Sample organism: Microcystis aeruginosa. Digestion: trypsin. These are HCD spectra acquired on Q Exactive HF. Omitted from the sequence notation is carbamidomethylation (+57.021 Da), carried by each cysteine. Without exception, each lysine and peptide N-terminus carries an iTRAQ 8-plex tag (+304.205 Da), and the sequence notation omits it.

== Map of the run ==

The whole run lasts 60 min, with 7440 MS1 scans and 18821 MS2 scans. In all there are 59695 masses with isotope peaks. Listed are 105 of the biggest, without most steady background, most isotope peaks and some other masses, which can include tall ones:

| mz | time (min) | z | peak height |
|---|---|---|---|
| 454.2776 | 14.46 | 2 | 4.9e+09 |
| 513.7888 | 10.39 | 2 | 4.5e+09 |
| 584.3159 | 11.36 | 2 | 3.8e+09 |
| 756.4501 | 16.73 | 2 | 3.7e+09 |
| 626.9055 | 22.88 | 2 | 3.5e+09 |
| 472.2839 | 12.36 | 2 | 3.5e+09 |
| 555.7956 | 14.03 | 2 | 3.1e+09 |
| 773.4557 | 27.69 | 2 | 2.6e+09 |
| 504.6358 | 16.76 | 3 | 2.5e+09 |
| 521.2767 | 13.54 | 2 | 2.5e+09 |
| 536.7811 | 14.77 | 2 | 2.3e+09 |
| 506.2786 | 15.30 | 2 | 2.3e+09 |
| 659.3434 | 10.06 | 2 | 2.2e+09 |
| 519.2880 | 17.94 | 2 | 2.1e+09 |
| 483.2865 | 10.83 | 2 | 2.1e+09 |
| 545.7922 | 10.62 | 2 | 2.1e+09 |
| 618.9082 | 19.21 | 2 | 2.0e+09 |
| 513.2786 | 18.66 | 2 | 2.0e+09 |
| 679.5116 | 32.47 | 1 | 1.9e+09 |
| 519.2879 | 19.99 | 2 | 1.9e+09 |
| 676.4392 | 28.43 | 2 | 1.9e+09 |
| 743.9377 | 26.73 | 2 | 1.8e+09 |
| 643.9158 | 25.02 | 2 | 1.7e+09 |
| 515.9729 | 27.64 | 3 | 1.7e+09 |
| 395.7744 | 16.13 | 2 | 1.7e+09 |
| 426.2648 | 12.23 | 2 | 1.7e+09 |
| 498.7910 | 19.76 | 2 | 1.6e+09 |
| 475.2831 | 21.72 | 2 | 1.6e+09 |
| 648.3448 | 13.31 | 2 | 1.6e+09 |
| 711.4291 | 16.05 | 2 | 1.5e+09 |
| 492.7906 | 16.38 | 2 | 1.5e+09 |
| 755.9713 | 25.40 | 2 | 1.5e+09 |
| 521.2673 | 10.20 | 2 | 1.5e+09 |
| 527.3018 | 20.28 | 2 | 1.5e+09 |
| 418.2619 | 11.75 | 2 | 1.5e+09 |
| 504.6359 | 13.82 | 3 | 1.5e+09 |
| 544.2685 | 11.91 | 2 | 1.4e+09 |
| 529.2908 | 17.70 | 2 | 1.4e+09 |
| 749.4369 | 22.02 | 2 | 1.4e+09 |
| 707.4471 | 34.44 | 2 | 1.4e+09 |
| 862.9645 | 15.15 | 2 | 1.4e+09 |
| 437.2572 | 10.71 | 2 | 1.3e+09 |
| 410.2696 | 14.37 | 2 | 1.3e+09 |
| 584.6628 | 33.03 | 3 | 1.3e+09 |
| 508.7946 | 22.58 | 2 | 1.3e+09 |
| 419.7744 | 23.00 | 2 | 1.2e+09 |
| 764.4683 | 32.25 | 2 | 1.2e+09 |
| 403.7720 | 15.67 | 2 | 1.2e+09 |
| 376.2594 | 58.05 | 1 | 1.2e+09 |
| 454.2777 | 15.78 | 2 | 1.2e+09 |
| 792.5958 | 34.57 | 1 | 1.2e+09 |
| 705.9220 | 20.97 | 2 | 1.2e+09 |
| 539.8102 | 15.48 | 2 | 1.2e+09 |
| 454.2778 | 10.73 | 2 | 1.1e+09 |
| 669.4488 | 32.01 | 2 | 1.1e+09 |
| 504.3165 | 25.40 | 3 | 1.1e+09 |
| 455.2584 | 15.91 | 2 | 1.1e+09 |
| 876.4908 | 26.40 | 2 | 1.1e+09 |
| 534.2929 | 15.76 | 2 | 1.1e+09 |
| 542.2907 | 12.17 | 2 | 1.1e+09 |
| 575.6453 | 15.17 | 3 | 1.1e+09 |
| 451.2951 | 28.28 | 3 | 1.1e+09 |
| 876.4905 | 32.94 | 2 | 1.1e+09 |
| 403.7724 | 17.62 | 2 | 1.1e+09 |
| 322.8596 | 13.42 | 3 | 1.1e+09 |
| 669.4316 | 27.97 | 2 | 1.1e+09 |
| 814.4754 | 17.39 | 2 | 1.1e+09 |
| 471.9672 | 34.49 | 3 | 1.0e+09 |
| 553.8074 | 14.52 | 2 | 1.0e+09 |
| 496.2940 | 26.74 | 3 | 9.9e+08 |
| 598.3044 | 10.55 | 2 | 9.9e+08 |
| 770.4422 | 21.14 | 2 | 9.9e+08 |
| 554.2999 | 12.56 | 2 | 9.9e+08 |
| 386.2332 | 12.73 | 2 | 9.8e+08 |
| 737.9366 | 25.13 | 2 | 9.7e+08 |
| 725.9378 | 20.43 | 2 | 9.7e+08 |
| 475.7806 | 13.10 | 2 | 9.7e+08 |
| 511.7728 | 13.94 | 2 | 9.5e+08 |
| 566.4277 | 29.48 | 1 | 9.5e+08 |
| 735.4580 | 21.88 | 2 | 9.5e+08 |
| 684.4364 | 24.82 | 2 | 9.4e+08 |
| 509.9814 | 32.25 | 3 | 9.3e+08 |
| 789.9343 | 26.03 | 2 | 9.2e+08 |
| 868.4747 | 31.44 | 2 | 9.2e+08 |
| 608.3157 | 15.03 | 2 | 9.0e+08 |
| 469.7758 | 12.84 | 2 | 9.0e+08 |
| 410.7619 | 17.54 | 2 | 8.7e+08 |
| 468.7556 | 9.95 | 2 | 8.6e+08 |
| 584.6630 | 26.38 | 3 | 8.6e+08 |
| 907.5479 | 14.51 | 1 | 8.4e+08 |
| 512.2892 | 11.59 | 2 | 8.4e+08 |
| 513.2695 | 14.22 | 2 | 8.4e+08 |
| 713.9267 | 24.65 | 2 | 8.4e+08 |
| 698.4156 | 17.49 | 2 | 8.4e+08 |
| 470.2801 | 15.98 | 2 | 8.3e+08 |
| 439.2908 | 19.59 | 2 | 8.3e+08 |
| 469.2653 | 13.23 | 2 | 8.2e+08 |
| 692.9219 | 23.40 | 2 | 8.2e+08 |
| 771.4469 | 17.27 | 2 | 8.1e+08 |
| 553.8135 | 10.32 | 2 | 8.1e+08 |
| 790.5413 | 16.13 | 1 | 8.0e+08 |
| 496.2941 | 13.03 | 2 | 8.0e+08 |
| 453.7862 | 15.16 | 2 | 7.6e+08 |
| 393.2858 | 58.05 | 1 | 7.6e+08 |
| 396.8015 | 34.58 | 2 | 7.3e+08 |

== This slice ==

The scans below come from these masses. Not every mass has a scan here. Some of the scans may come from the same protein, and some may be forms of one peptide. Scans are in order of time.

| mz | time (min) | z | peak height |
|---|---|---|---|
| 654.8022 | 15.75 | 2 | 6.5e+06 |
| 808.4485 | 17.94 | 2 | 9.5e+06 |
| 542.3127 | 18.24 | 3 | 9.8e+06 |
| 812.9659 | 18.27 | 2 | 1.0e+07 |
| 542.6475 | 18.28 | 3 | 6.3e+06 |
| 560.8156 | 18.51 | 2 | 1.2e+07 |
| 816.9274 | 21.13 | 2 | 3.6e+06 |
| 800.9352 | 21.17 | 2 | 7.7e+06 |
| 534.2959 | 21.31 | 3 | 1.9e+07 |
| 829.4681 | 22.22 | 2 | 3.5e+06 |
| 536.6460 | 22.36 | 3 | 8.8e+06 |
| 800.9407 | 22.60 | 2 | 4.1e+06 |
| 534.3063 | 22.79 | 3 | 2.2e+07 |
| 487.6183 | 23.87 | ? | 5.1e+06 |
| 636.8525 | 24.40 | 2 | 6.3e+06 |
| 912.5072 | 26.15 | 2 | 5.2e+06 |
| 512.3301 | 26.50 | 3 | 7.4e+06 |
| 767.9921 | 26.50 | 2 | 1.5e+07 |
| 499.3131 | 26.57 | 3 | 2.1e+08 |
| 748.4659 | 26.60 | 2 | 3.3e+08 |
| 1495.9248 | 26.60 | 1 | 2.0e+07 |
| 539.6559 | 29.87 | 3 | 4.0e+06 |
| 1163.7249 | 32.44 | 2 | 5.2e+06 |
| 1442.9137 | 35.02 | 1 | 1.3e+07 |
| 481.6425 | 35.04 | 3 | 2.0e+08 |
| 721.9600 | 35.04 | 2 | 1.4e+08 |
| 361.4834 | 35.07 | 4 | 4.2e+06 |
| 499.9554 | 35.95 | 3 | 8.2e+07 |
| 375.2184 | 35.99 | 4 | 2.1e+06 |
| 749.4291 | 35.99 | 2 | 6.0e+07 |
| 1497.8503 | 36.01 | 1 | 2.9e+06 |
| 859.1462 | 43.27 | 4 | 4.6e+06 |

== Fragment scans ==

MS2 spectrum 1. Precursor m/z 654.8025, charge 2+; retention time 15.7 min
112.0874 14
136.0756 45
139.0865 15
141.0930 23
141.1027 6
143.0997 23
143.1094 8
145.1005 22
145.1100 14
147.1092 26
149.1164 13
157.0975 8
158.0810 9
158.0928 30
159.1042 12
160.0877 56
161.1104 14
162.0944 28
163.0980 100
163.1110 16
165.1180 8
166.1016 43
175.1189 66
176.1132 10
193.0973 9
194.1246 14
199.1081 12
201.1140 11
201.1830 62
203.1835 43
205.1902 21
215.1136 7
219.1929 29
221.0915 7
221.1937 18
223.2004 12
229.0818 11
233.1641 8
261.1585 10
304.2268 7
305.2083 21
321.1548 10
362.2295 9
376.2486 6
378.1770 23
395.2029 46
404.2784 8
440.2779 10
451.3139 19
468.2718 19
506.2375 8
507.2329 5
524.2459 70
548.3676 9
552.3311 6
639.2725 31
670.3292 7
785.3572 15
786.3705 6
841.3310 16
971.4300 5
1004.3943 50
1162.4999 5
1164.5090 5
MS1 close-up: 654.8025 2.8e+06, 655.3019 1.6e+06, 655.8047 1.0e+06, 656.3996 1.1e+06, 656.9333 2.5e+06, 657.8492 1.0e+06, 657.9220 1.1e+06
Peak labels: {"y1 +R": 175.1189, "y3 +GY": 395.2029, "y4 +E": 524.2459, "y5 +D": 639.2725, "y7 +SD": 841.3310, "b1 +Y": 468.2718, "b3 +SD": 670.3292, "b4 +D": 785.3572, "b6 +EG": 971.4300, "y1-NH3": 158.0928, "y2-NH3": 321.1548, "y3-NH3": 378.1770, "y4-H2O": 506.2375, "a1": 440.2779, "imm(R-NH3)": 112.0874, "imm(Y)": 136.0756}
Top candidate: YSDDEGYR
Certainty: very strong

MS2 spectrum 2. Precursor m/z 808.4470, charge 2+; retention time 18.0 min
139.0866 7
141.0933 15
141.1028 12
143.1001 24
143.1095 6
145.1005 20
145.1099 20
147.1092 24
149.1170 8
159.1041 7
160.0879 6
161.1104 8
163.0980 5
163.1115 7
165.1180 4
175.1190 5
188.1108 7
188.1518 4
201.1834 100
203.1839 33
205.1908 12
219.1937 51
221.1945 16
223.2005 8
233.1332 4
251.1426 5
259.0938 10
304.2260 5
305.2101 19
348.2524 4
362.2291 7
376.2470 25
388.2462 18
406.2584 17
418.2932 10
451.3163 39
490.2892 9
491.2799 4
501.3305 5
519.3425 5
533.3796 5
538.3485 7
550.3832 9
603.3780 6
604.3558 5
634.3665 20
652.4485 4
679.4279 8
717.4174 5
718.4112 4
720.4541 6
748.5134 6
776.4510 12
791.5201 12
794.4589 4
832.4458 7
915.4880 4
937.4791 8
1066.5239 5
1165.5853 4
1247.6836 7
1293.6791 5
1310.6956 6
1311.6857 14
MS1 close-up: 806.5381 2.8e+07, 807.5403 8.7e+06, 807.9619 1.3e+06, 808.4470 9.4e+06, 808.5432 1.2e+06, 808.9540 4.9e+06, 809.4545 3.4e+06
Peak labels: {"y1 +K": 451.3163, "y2 +S": 538.3485, "b1 +A": 376.2470, "b2 +N": 490.2892, "b3 +L": 603.3780, "b4 +N": 717.4174, "b5 +D": 832.4458, "b8 +M[Oxidation]VS": 1165.5853, "y4-CH4SO": 720.4541, "a1": 348.2524, "prec-CH4SO++": 776.4510, "whole tag": 305.2101}
Top candidate: ANLNDM[Oxidation]VSK
Certainty: strong

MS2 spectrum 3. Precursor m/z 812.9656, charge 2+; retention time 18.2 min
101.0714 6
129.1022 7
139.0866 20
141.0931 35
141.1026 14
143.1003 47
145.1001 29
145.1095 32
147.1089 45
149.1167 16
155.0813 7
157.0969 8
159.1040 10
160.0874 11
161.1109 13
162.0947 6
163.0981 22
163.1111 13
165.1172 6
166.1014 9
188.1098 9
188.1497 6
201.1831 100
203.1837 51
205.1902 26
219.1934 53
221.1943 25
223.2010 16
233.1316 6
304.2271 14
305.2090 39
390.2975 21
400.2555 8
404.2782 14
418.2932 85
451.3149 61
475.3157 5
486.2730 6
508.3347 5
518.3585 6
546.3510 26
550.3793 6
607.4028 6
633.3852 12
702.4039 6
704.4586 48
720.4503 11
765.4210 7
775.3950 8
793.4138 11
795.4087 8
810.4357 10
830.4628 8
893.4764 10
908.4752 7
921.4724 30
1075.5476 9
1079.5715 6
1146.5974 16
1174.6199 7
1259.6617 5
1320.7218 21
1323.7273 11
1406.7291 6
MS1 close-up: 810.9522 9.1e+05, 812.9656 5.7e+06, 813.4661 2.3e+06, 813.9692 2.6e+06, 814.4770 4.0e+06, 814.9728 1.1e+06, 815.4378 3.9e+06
Peak labels: {"y1 +K": 451.3149, "y2 +V": 550.3793, "y3 +G": 607.4028, "y4 +P": 704.4586, "y7 +SCQ": 1079.5715, "b1 +L": 418.2932, "b2 +Q": 546.3510, "b3 +S": 633.3852, "b4 +C": 793.4138, "b5 +Q": 921.4724, "b7 +PG": 1075.5476, "b8 +V": 1174.6199, "b4-H2O": 775.3950, "a1": 390.2975, "a2": 518.3585, "a4": 765.4210, "a5": 893.4764, "imm(Q)": 101.0714, "whole tag": 305.2090}
Top candidate: LQSCQPGVK
Certainty: very strong

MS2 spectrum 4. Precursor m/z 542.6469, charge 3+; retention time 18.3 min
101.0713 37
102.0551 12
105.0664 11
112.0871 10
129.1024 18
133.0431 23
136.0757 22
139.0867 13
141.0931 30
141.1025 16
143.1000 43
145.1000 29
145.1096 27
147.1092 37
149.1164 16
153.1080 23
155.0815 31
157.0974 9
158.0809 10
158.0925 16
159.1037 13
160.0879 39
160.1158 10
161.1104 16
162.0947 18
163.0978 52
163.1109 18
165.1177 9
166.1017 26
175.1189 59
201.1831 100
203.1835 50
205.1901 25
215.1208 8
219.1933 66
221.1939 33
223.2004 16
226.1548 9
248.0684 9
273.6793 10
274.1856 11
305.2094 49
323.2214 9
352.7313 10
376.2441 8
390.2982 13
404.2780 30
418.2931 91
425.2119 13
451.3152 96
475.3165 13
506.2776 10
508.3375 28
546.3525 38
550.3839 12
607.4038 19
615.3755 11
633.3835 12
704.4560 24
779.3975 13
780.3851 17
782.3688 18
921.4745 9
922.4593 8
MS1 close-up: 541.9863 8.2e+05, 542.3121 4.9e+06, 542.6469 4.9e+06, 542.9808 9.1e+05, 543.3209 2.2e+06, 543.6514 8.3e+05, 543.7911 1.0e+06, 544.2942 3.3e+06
Peak labels: {"y1 +K": 451.3152, "y2 +V": 550.3839, "y3 +G": 607.4038, "y4 +P": 704.4560, "y4++": 352.7313, "b1 +L": 418.2931, "b2 +Q": 546.3525, "b3 +S": 633.3835, "b5 +CQ": 921.4745, "b3-H2O": 615.3755, "a1": 390.2982, "imm(Q)": 101.0713, "imm(C(cam))": 133.0431, "whole tag": 305.2094}
Top candidate: LQSCQPGVK as its M+1 isotope
Certainty: very strong

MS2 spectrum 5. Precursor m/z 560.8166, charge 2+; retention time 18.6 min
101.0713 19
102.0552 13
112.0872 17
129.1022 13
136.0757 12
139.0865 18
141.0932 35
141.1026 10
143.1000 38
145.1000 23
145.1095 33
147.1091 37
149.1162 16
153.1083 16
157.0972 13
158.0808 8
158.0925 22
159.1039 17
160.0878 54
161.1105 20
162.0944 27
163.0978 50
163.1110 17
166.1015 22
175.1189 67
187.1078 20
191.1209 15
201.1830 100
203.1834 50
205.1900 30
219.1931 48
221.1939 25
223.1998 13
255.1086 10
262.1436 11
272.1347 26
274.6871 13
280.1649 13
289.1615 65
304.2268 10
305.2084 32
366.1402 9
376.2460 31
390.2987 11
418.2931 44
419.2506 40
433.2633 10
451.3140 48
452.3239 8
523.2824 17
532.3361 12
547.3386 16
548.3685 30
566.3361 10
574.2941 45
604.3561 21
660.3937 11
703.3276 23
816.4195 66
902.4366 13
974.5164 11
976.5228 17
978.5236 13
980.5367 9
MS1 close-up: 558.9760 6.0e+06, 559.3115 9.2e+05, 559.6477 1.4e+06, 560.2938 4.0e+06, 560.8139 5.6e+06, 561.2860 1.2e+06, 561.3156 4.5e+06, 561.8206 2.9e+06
Peak labels: {"y1 +R": 175.1189, "y2 +N": 289.1615, "y5 +GID": 574.2941, "b1 +I": 418.2931, "b2 +E": 547.3386, "b3 +G": 604.3561, "y1-NH3": 158.0925, "y2-NH3": 272.1347, "a1": 390.2987, "imm(E)": 102.0552, "imm(R-NH3)": 112.0872}
Top candidate: IEGIDNR
Certainty: weak
Alternatives: LEGVENR - very weak
Another sequence also explains some of the peaks.

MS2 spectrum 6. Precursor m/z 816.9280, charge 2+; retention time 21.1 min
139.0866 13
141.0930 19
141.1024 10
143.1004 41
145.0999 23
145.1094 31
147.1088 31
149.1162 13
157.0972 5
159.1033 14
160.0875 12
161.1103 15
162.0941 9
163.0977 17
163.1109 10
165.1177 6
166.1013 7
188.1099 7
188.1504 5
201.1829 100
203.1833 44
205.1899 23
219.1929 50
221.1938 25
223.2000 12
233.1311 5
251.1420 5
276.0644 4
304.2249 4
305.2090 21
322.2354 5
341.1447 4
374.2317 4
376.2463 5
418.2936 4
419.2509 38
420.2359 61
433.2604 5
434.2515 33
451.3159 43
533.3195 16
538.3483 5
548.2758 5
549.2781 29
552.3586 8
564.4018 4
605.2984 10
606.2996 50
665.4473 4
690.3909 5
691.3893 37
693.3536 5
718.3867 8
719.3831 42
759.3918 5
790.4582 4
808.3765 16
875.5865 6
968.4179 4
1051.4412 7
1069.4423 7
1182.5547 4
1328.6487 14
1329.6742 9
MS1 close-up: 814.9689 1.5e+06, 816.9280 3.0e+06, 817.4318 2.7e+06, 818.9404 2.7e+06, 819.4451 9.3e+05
Peak labels: {"y1 +K": 451.3159, "y2 +I": 564.4018, "y3 +T": 665.4473, "b1 +D": 420.2359, "b2 +L": 533.3195, "b3 +C": 693.3536, "b4 +D": 808.3765, "b5 +C": 968.4179, "b6 +T": 1069.4423, "b7 +I": 1182.5547, "b6-H2O": 1051.4412, "whole tag": 305.2090}
Top candidate: DLCDCTIK
Certainty: very strong

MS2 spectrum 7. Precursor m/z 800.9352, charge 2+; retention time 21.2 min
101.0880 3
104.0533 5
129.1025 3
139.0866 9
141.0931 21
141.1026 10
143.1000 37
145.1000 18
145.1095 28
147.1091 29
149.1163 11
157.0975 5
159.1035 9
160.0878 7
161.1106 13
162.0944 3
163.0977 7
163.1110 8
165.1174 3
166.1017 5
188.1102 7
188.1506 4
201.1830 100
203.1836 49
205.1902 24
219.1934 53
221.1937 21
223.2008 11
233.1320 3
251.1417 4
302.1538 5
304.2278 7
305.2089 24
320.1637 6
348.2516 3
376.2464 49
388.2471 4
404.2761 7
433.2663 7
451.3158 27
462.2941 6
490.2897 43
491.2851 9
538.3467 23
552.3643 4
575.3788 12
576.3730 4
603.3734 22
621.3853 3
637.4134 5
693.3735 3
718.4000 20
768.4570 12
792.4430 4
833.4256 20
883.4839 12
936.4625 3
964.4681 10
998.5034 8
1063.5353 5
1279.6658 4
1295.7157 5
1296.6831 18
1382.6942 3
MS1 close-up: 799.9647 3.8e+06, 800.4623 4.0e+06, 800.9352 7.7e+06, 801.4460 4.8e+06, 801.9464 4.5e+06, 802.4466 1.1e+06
Against scan 2, this peptide measures about 15.02 Da lighter. Recurring here: that scan's b1, b2, b3, y1 and y2.
Peak labels: {"y1 +K": 451.3158, "y2 +S": 538.3467, "y3 +V": 637.4134, "y4 +M": 768.4570, "y5 +D": 883.4839, "y6 +N[Deamidated]": 998.5034, "b1 +A": 376.2464, "b2 +N": 490.2897, "b3 +L": 603.3734, "b4 +N[Deamidated]": 718.4000, "b5 +D": 833.4256, "b6 +M": 964.4681, "b7 +V": 1063.5353, "a1": 348.2516, "a2": 462.2941, "a3": 575.3788, "imm(M)": 104.0533, "whole tag": 305.2089}
Top candidate: ANLN[Deamidated]DMVSK
Certainty: very strong

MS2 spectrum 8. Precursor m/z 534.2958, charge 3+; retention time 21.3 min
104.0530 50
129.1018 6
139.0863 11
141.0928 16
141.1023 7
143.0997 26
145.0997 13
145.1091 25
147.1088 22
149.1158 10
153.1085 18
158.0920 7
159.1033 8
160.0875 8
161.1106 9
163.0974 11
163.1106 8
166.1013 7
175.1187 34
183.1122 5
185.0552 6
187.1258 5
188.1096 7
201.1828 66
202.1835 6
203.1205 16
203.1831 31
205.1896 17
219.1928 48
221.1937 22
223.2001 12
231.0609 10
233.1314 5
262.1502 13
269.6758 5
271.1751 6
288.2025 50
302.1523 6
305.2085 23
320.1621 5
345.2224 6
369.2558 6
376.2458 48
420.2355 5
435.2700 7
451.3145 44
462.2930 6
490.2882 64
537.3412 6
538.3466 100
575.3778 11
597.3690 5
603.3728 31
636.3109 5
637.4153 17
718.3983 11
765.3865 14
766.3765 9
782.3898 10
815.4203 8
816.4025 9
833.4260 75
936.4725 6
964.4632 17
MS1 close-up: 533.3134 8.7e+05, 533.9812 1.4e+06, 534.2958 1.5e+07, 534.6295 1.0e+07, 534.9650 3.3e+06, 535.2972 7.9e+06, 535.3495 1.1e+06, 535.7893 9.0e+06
Same neutral mass as scan 7, at another charge and at about the same time. Shared peaks include scan 7's b2, b3, b4, b5, b6, y1, y2 and y3.
Peak labels: {"y1 +K": 451.3145, "y2 +S": 538.3466, "y2++": 269.6758, "y3 +V": 637.4153, "b1 +A": 376.2458, "b2 +N": 490.2882, "b3 +L": 603.3728, "b4 +N[Deamidated]": 718.3983, "b5 +D": 833.4260, "b6 +M": 964.4632, "b5-H2O": 815.4203, "b5-NH3": 816.4025, "a2": 462.2930, "a3": 575.3778, "a6": 936.4725, "int(N[Deamidated]D)": 231.0609, "imm(M)": 104.0530, "whole tag": 305.2085}
Top candidate: ANLN[Deamidated]DMVSK
Certainty: very strong

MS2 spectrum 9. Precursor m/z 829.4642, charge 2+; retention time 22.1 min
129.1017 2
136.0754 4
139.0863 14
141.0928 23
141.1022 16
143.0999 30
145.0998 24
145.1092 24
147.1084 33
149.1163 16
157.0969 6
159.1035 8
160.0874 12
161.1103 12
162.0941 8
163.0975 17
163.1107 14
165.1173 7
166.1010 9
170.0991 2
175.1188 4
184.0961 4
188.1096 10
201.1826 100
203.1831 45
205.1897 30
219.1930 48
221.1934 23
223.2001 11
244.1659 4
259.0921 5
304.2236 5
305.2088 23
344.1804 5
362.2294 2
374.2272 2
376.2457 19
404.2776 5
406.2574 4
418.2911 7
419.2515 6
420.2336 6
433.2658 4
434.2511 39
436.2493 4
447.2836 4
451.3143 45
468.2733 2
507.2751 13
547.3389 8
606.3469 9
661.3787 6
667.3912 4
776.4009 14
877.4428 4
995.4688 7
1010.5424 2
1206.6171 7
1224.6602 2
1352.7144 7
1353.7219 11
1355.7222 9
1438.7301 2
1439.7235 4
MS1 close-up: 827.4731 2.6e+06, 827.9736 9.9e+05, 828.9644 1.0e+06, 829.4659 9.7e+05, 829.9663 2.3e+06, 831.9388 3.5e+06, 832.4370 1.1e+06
Peak labels: {"y1 +K": 451.3143, "y3 +TD": 667.3912, "b1 +E": 434.2511, "b2 +I": 547.3389, "b3 +N": 661.3787, "b4 +D": 776.4009, "b5 +T": 877.4428, "b8 +LTD": 1206.6171, "a1": 406.2574, "whole tag": 305.2088}
Top candidate: EINDTLTDK as its M+1 isotope
Certainty: very strong

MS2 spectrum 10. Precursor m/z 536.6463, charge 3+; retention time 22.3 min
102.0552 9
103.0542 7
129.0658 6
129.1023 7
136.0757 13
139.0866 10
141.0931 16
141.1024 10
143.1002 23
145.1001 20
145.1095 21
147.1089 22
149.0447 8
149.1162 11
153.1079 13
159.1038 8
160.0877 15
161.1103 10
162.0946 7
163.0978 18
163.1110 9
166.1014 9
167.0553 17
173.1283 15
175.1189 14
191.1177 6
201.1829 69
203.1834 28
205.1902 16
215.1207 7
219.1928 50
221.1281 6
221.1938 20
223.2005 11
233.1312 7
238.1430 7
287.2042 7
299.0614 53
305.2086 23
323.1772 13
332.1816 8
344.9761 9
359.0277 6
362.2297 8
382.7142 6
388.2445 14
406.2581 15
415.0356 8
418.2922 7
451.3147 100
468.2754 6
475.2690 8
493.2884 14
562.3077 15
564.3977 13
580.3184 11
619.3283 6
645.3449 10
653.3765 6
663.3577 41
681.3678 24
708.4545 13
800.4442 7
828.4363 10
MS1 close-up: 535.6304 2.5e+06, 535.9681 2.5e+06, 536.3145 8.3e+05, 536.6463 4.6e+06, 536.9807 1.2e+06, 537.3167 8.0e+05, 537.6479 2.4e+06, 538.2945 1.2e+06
Peak labels: none made
Top candidate: none found

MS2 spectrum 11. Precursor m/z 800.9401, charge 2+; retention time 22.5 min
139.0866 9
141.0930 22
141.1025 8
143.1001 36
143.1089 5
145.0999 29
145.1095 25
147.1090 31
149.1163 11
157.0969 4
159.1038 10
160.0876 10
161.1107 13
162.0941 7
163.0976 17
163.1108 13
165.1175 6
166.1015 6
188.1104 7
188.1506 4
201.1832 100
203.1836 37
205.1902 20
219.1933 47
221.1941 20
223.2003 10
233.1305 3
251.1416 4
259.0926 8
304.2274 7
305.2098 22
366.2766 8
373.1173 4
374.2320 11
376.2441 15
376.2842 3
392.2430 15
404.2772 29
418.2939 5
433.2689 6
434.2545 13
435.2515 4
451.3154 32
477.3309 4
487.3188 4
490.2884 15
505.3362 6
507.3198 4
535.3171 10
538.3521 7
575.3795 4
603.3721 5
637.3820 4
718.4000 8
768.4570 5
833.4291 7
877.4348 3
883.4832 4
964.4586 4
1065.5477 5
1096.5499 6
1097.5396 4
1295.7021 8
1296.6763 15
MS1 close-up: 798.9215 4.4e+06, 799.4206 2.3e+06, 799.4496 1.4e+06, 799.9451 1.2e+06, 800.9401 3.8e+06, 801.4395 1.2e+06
Same neutral mass as scan 8, at another charge. Recurring here: scan 8's b1, b2, b3, b4, b5, b6, y1 and y2.
Peak labels: {"y1 +K": 451.3154, "y2 +S": 538.3521, "y4 +MV": 768.4570, "y5 +D": 883.4832, "b1 +A": 376.2441, "b2 +N": 490.2884, "b3 +L": 603.3721, "b4 +N[Deamidated]": 718.4000, "b5 +D": 833.4291, "b6 +M": 964.4586, "a3": 575.3795, "whole tag": 305.2098}
Top candidate: ANLN[Deamidated]DMVSK
Certainty: strong

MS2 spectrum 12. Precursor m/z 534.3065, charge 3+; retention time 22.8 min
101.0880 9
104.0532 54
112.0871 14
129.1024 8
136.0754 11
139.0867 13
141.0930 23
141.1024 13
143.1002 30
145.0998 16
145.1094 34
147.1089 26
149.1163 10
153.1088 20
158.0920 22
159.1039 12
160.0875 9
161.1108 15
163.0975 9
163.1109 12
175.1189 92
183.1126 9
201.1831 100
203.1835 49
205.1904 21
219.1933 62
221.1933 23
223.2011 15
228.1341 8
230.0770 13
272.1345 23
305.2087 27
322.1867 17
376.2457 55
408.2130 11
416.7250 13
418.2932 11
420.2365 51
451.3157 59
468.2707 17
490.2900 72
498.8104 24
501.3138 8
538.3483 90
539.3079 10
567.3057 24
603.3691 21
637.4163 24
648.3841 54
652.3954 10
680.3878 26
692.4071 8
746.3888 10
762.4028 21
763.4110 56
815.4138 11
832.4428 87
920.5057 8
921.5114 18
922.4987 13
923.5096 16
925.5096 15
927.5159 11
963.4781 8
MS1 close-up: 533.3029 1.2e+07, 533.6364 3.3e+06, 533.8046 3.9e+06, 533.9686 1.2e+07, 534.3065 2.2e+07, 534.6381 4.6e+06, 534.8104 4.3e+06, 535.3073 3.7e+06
Peak labels: {"y1 +K": 451.3157, "y2 +S": 538.3483, "y3 +V": 637.4163, "b1 +A": 376.2457, "b2 +N": 490.2900, "b3 +L": 603.3691, "b5 +ND": 832.4428, "b6 +M": 963.4781, "b5-NH3": 815.4138, "imm(M)": 104.0532, "whole tag": 305.2087}
Top candidate: ANLNDMVSK as its M+1 isotope
Certainty: very strong

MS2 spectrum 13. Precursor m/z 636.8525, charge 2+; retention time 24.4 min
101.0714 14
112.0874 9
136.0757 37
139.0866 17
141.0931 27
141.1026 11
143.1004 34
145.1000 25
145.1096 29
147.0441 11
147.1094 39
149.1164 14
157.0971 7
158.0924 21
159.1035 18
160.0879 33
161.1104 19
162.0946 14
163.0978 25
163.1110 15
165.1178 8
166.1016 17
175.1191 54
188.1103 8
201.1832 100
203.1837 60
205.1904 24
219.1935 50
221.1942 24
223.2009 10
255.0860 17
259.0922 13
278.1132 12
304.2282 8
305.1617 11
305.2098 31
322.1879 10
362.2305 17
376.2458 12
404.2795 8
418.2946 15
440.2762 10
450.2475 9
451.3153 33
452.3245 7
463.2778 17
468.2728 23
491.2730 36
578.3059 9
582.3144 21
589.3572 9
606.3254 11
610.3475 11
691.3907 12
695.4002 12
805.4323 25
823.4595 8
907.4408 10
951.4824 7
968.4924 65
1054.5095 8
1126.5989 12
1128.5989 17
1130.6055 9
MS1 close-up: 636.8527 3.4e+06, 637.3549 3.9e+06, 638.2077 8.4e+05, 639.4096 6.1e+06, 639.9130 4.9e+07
Peak labels: {"y1 +R": 175.1191, "y2 +F": 322.1879, "y3 +Q": 450.2475, "y4 +Q": 578.3059, "y5 +L": 691.3907, "y6 +N": 805.4323, "b1 +Y": 468.2728, "b2 +N": 582.3144, "b3 +L": 695.4002, "b4 +Q": 823.4595, "y1-NH3": 158.0924, "y2-NH3": 305.1617, "a1": 440.2762, "imm(Q)": 101.0714, "imm(R-NH3)": 112.0874, "imm(Y)": 136.0757}
Top candidate: YNLQQFR
Certainty: very strong

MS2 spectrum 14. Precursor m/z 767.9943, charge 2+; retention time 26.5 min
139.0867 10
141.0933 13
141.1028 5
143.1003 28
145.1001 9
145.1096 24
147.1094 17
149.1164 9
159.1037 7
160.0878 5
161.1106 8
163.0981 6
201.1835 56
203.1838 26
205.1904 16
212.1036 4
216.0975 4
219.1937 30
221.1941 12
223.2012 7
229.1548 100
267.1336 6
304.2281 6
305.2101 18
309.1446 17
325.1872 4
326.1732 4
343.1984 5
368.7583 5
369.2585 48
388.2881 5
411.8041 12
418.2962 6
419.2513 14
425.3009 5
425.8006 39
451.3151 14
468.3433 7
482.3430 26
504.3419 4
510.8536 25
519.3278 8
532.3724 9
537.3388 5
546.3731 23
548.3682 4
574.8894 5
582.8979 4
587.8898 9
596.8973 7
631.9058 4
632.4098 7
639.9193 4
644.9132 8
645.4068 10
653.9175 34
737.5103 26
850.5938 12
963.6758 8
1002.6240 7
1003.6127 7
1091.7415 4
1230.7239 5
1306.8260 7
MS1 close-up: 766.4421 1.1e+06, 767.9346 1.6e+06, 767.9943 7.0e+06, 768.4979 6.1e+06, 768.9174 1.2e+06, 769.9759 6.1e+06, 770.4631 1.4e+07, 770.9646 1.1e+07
Peak labels: {"y2 +PL": 229.1548, "y3 +N": 343.1984, "b1 +K": 737.5103, "b2 +I": 850.5938, "b3 +I": 963.6758, "b4++ +G": 510.8536, "b5 +A": 1091.7415, "b5++": 546.3731, "b6++ +T": 596.8973, "b7 +N": 1306.8260, "b7++": 653.9175, "y3-H2O": 325.1872, "y3-NH3": 326.1732, "b6-H2O++": 587.8898, "b7-H2O++": 644.9132, "b7-NH3++": 645.4068, "whole tag": 305.2101}
Top candidate: KIIGATNPL
Certainty: very strong

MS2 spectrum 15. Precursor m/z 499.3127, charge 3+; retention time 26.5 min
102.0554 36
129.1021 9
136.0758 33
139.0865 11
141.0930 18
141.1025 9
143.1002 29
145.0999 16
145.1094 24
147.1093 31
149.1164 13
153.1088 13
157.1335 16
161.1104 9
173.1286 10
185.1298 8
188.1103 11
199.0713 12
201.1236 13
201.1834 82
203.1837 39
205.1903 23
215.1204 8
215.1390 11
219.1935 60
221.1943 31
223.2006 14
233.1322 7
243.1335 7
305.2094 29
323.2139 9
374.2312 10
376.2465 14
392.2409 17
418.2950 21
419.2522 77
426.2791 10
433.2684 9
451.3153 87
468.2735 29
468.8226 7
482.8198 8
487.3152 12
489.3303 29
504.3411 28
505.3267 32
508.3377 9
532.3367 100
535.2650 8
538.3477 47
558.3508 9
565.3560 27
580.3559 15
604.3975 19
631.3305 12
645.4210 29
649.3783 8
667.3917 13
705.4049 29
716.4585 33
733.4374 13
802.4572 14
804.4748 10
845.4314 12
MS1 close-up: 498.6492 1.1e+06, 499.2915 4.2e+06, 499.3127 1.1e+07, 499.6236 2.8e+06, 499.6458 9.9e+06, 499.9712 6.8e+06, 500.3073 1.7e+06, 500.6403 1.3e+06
Peak labels: {"y1 +K": 451.3153, "y2 +S": 538.3477, "y3 +E": 667.3917, "b1 +N": 419.2522, "b2 +L": 532.3367, "b3 +I": 645.4210, "b4 +A": 716.4585, "y3-H2O": 649.3783, "a2": 504.3411, "imm(E)": 102.0554, "whole tag": 305.2094}
Top candidate: NLIALESK
Certainty: very strong

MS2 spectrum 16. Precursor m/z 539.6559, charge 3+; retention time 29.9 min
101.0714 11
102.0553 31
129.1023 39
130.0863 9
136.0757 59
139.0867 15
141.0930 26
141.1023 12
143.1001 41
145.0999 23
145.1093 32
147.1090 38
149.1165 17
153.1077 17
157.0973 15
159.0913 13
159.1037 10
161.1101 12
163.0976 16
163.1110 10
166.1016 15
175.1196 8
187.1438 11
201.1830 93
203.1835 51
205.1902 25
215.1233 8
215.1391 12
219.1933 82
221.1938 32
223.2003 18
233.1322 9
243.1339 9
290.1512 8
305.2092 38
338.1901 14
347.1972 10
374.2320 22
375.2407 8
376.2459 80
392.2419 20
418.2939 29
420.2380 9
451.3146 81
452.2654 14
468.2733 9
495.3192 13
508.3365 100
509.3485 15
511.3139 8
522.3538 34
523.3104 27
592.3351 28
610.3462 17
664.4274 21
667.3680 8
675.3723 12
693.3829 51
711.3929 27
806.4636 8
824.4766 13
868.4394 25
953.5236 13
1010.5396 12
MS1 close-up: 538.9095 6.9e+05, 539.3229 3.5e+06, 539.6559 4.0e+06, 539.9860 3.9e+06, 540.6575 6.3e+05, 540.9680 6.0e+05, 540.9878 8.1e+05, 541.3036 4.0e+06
Peak labels: {"y1 +K": 451.3146, "y2 +G": 508.3365, "y4 +GV": 664.4274, "b1 +A": 376.2459, "b2 +F": 523.3104, "b3 +S": 610.3462, "b4 +T": 711.3929, "b5 +L": 824.4766, "b6 +E": 953.5236, "b7 +G": 1010.5396, "b3-H2O": 592.3351, "b4-H2O": 693.3829, "b5-H2O": 806.4636, "a2": 495.3192, "imm(E)": 102.0553, "whole tag": 305.2092}
Top candidate: AFSTLEGVGK
Certainty: strong

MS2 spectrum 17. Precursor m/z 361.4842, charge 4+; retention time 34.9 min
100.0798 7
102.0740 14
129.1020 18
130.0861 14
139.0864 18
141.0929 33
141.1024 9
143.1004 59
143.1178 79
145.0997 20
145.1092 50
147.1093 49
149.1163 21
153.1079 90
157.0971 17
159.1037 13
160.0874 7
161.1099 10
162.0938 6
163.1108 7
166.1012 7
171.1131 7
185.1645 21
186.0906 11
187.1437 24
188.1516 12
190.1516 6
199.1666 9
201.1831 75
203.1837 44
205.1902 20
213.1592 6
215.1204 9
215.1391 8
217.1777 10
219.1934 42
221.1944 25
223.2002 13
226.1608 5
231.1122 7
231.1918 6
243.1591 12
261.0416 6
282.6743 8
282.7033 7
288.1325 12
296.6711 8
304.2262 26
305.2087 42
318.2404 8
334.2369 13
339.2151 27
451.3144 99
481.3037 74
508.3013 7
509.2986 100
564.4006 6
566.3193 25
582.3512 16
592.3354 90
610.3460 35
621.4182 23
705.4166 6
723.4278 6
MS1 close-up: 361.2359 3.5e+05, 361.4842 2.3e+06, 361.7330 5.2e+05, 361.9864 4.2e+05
Peak labels: {"y1 +K": 451.3144, "y1++": 226.1608, "y2 +L": 564.4006, "y2++": 282.7033, "y3 +G": 621.4182, "b2 +GF": 509.2986, "b3 +T": 610.3460, "b4 +L": 723.4278, "b3-H2O": 592.3354, "b4-H2O": 705.4166, "a1": 334.2369, "a2": 481.3037, "a3": 582.3512, "whole tag": 305.2087}
Top candidate: GFTLVGLK
Certainty: very strong

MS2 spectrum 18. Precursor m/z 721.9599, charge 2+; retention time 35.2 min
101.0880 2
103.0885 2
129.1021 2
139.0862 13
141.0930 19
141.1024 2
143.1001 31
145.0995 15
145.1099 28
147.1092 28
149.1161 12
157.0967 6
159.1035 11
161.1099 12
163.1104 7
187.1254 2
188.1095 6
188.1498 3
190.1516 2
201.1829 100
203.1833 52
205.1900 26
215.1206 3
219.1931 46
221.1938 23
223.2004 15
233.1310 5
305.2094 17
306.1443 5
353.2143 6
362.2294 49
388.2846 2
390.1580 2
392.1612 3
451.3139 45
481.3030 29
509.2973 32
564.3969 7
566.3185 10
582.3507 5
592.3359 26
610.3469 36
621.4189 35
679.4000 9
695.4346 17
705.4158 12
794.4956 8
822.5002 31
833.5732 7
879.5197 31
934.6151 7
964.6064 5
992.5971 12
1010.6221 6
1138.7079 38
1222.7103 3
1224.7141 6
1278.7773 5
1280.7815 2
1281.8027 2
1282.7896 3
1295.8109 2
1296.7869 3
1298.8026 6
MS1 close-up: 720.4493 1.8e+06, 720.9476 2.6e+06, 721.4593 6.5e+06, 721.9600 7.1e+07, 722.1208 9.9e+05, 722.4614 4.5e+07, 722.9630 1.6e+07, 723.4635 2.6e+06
The same neutral mass as scan 17, at another charge and at about the same time. Shared peaks include scan 17's b2, b3, y1, y2 and y3.
Peak labels: {"y1 +K": 451.3139, "y2 +L": 564.3969, "y3 +G": 621.4189, "y5 +LV": 833.5732, "y6 +T": 934.6151, "b1 +G": 362.2294, "b2 +F": 509.2973, "b3 +T": 610.3469, "b5 +LV": 822.5002, "b6 +G": 879.5197, "b7 +L": 992.5971, "b3-H2O": 592.3359, "b4-H2O": 705.4158, "a2": 481.3030, "a3": 582.3507, "a5": 794.4956, "a7": 964.6064, "whole tag": 305.2094}
Top candidate: GFTLVGLK
Certainty: very strong

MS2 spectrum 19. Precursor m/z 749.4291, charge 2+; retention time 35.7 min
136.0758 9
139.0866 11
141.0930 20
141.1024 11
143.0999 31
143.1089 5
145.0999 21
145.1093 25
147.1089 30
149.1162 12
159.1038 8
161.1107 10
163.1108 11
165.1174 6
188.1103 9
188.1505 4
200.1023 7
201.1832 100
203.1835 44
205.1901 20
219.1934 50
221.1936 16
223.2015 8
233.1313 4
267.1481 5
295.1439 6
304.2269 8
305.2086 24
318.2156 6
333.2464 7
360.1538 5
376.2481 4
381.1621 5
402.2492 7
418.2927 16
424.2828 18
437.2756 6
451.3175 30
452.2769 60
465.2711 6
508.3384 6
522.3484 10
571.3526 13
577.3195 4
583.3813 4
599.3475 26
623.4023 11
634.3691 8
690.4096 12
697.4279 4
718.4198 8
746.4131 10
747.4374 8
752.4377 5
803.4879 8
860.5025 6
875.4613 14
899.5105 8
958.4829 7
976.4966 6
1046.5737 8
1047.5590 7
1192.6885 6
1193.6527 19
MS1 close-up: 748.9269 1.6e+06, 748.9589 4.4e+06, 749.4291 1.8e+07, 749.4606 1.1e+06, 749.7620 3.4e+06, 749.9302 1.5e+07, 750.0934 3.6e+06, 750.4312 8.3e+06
Peak labels: {"y1 +K": 451.3175, "y2 +A": 522.3484, "y3 +T": 623.4023, "y4 +E": 752.4377, "y5 +F": 899.5105, "y6 +F": 1046.5737, "b1 +F": 452.2769, "b2 +F": 599.3475, "b3 +F": 746.4131, "b4 +E": 875.4613, "b5 +T": 976.4966, "b6 +A": 1047.5590, "b5-H2O": 958.4829, "a1": 424.2828, "a2": 571.3526, "a3": 718.4198, "whole tag": 305.2086}
Top candidate: FFFETAK
Certainty: very strong

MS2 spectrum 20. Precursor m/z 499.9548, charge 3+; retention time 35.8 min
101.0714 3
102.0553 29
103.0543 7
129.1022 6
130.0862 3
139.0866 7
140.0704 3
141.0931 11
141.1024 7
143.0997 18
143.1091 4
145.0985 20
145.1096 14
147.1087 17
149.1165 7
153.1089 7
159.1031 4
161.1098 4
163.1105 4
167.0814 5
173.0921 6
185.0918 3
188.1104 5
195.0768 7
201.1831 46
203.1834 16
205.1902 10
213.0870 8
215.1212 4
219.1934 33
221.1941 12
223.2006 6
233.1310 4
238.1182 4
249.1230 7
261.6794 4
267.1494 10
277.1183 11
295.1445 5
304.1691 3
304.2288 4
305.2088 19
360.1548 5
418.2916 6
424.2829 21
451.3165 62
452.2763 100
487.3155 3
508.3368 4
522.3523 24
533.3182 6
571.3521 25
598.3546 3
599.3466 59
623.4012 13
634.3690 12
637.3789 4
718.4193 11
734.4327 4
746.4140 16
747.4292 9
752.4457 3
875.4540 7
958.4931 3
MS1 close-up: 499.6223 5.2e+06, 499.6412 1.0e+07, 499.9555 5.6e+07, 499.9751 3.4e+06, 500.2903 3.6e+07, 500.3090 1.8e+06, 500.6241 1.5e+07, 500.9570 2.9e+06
The same neutral mass as scan 19, in a different charge state and at about the same time. Shared peaks include scan 19's b1, b2, b3, b4, y1, y2, y3 and y4.
Peak labels: {"y1 +K": 451.3165, "y2 +A": 522.3523, "y2++": 261.6794, "y3 +T": 623.4012, "y4 +E": 752.4457, "b1 +F": 452.2763, "b2 +F": 599.3466, "b3 +F": 746.4140, "b4 +E": 875.4540, "y4-H2O": 734.4327, "b5-H2O": 958.4931, "a1": 424.2829, "a2": 571.3521, "a3": 718.4193, "int(TA)": 173.0921, "int(FE-CO)": 249.1230, "int(FF-CO)": 267.1494, "int(FE)": 277.1183, "int(FF)": 295.1445, "imm(E)": 102.0553, "whole tag": 305.2088}
Top candidate: FFFETAK
Certainty: very strong

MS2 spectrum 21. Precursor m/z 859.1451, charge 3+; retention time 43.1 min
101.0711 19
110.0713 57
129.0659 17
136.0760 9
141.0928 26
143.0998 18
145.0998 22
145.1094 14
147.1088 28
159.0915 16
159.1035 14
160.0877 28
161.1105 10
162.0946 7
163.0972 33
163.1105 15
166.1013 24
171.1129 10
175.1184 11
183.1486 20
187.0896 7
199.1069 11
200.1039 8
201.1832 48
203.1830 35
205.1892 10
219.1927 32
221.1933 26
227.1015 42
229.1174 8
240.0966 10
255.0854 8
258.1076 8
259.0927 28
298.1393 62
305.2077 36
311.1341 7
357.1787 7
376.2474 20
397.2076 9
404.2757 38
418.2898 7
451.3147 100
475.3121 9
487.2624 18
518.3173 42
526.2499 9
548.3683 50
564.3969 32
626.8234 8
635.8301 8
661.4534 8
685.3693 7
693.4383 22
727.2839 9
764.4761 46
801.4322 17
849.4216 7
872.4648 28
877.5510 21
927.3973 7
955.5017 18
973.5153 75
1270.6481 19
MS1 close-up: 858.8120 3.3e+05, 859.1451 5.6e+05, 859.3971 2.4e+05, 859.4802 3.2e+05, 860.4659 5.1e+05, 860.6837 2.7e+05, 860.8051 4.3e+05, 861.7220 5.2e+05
Peak labels: {"y1 +K": 451.3147, "y2 +L": 564.3969, "y3 +E": 693.4383, "y4 +A": 764.4761, "y5 +I": 877.5510, "b1 +V": 404.2757, "b2 +N": 518.3173, "b5 +PDA": 801.4322, "b6 +A": 872.4648, "b7 +T": 973.5153, "b10 +PEA": 1270.6481, "b7-H2O": 955.5017, "int(DAA)": 258.1076, "int(PEA)": 298.1393, "imm(Q)": 101.0711, "whole tag": 305.2077}
Top candidate: VNPDAATPEAVEQAIAELK as its M+1 isotope
Certainty: very strong

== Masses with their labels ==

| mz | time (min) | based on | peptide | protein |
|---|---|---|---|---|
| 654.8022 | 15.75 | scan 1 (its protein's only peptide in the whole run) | YSDDEGYR | nusB (rests on one peptide) |
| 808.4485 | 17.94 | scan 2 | ANLNDM[Oxidation]VSK | Plasma membrane protein (B0JKG2) |
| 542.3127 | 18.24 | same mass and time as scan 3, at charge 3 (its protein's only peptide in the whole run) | LQSCQPGVK | pyrB (rests on one peptide) |
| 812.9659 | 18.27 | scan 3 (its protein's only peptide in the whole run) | LQSCQPGVK | pyrB (rests on one peptide) |
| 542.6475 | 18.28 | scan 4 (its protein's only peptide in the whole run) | LQSCQPGVK as its M+1 isotope | pyrB (rests on one peptide) |
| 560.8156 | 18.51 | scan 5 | IEGIDNR (only a guess) | - |
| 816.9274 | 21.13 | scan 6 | DLCDCTIK | Uncharacterized protein (B0JVR0) |
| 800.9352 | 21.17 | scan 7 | ANLN[Deamidated]DMVSK | Plasma membrane protein (B0JKG2) |
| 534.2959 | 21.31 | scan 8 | ANLN[Deamidated]DMVSK | Plasma membrane protein (B0JKG2) |
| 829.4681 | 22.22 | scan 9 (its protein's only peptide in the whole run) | EINDTLTDK as its M+1 isotope | Peptidase (B0JKQ6) (rests on one peptide) |
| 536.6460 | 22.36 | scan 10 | no label | - |
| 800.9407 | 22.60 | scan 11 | ANLN[Deamidated]DMVSK | Plasma membrane protein (B0JKG2) |
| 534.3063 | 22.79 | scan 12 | ANLNDMVSK as its M+1 isotope | Plasma membrane protein (B0JKG2) |
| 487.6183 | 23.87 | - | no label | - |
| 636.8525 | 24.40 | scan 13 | YNLQQFR | Uncharacterized protein (B0JVR0) |
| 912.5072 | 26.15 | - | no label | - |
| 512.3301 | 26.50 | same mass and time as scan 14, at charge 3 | KIIGATNPL | ndk |
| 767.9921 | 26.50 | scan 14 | KIIGATNPL | ndk |
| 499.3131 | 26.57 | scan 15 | NLIALESK | Plasma membrane protein (B0JKG2) |
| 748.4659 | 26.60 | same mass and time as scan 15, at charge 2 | NLIALESK | Plasma membrane protein (B0JKG2) |
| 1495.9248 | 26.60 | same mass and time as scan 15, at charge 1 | NLIALESK | Plasma membrane protein (B0JKG2) |
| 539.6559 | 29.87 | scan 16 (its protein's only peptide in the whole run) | AFSTLEGVGK | Protein kinase domain-containing protein (B0JTI3) (rests on one peptide) |
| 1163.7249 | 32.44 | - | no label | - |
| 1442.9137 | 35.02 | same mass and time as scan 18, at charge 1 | GFTLVGLK | ndk |
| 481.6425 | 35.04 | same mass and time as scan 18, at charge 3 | GFTLVGLK | ndk |
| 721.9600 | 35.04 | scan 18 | GFTLVGLK | ndk |
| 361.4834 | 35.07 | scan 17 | GFTLVGLK | ndk |
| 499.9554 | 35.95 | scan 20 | FFFETAK | hemE |
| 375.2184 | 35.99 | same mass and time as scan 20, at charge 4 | FFFETAK | hemE |
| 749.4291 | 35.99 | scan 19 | FFFETAK | hemE |
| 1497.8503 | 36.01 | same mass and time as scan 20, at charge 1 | FFFETAK | hemE |
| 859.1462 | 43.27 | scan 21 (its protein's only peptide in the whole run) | VNPDAATPEAVEQAIAELK as its M+1 isotope | Glycosyl hydrolase family 57 (B0JI41) (rests on one peptide) |

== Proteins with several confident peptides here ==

- Scans 2, 7, 8, 11, 12 and 15: 2 peptides of Plasma membrane protein (MAE_61940, B0JKG2). These scans cover residues 13-21 and 121-128 of its 257 residues.
- Scans 6 and 13: 2 peptides of Uncharacterized protein (MAE_48310, B0JVR0). These scans cover residues 79-86 and 92-98 of its 128 residues.
- Scans 14, 17 and 18: 2 peptides of Nucleoside diphosphate kinase (ndk, B0JHT4). These scans cover residues 29-36 and 86-94 of its 149 residues.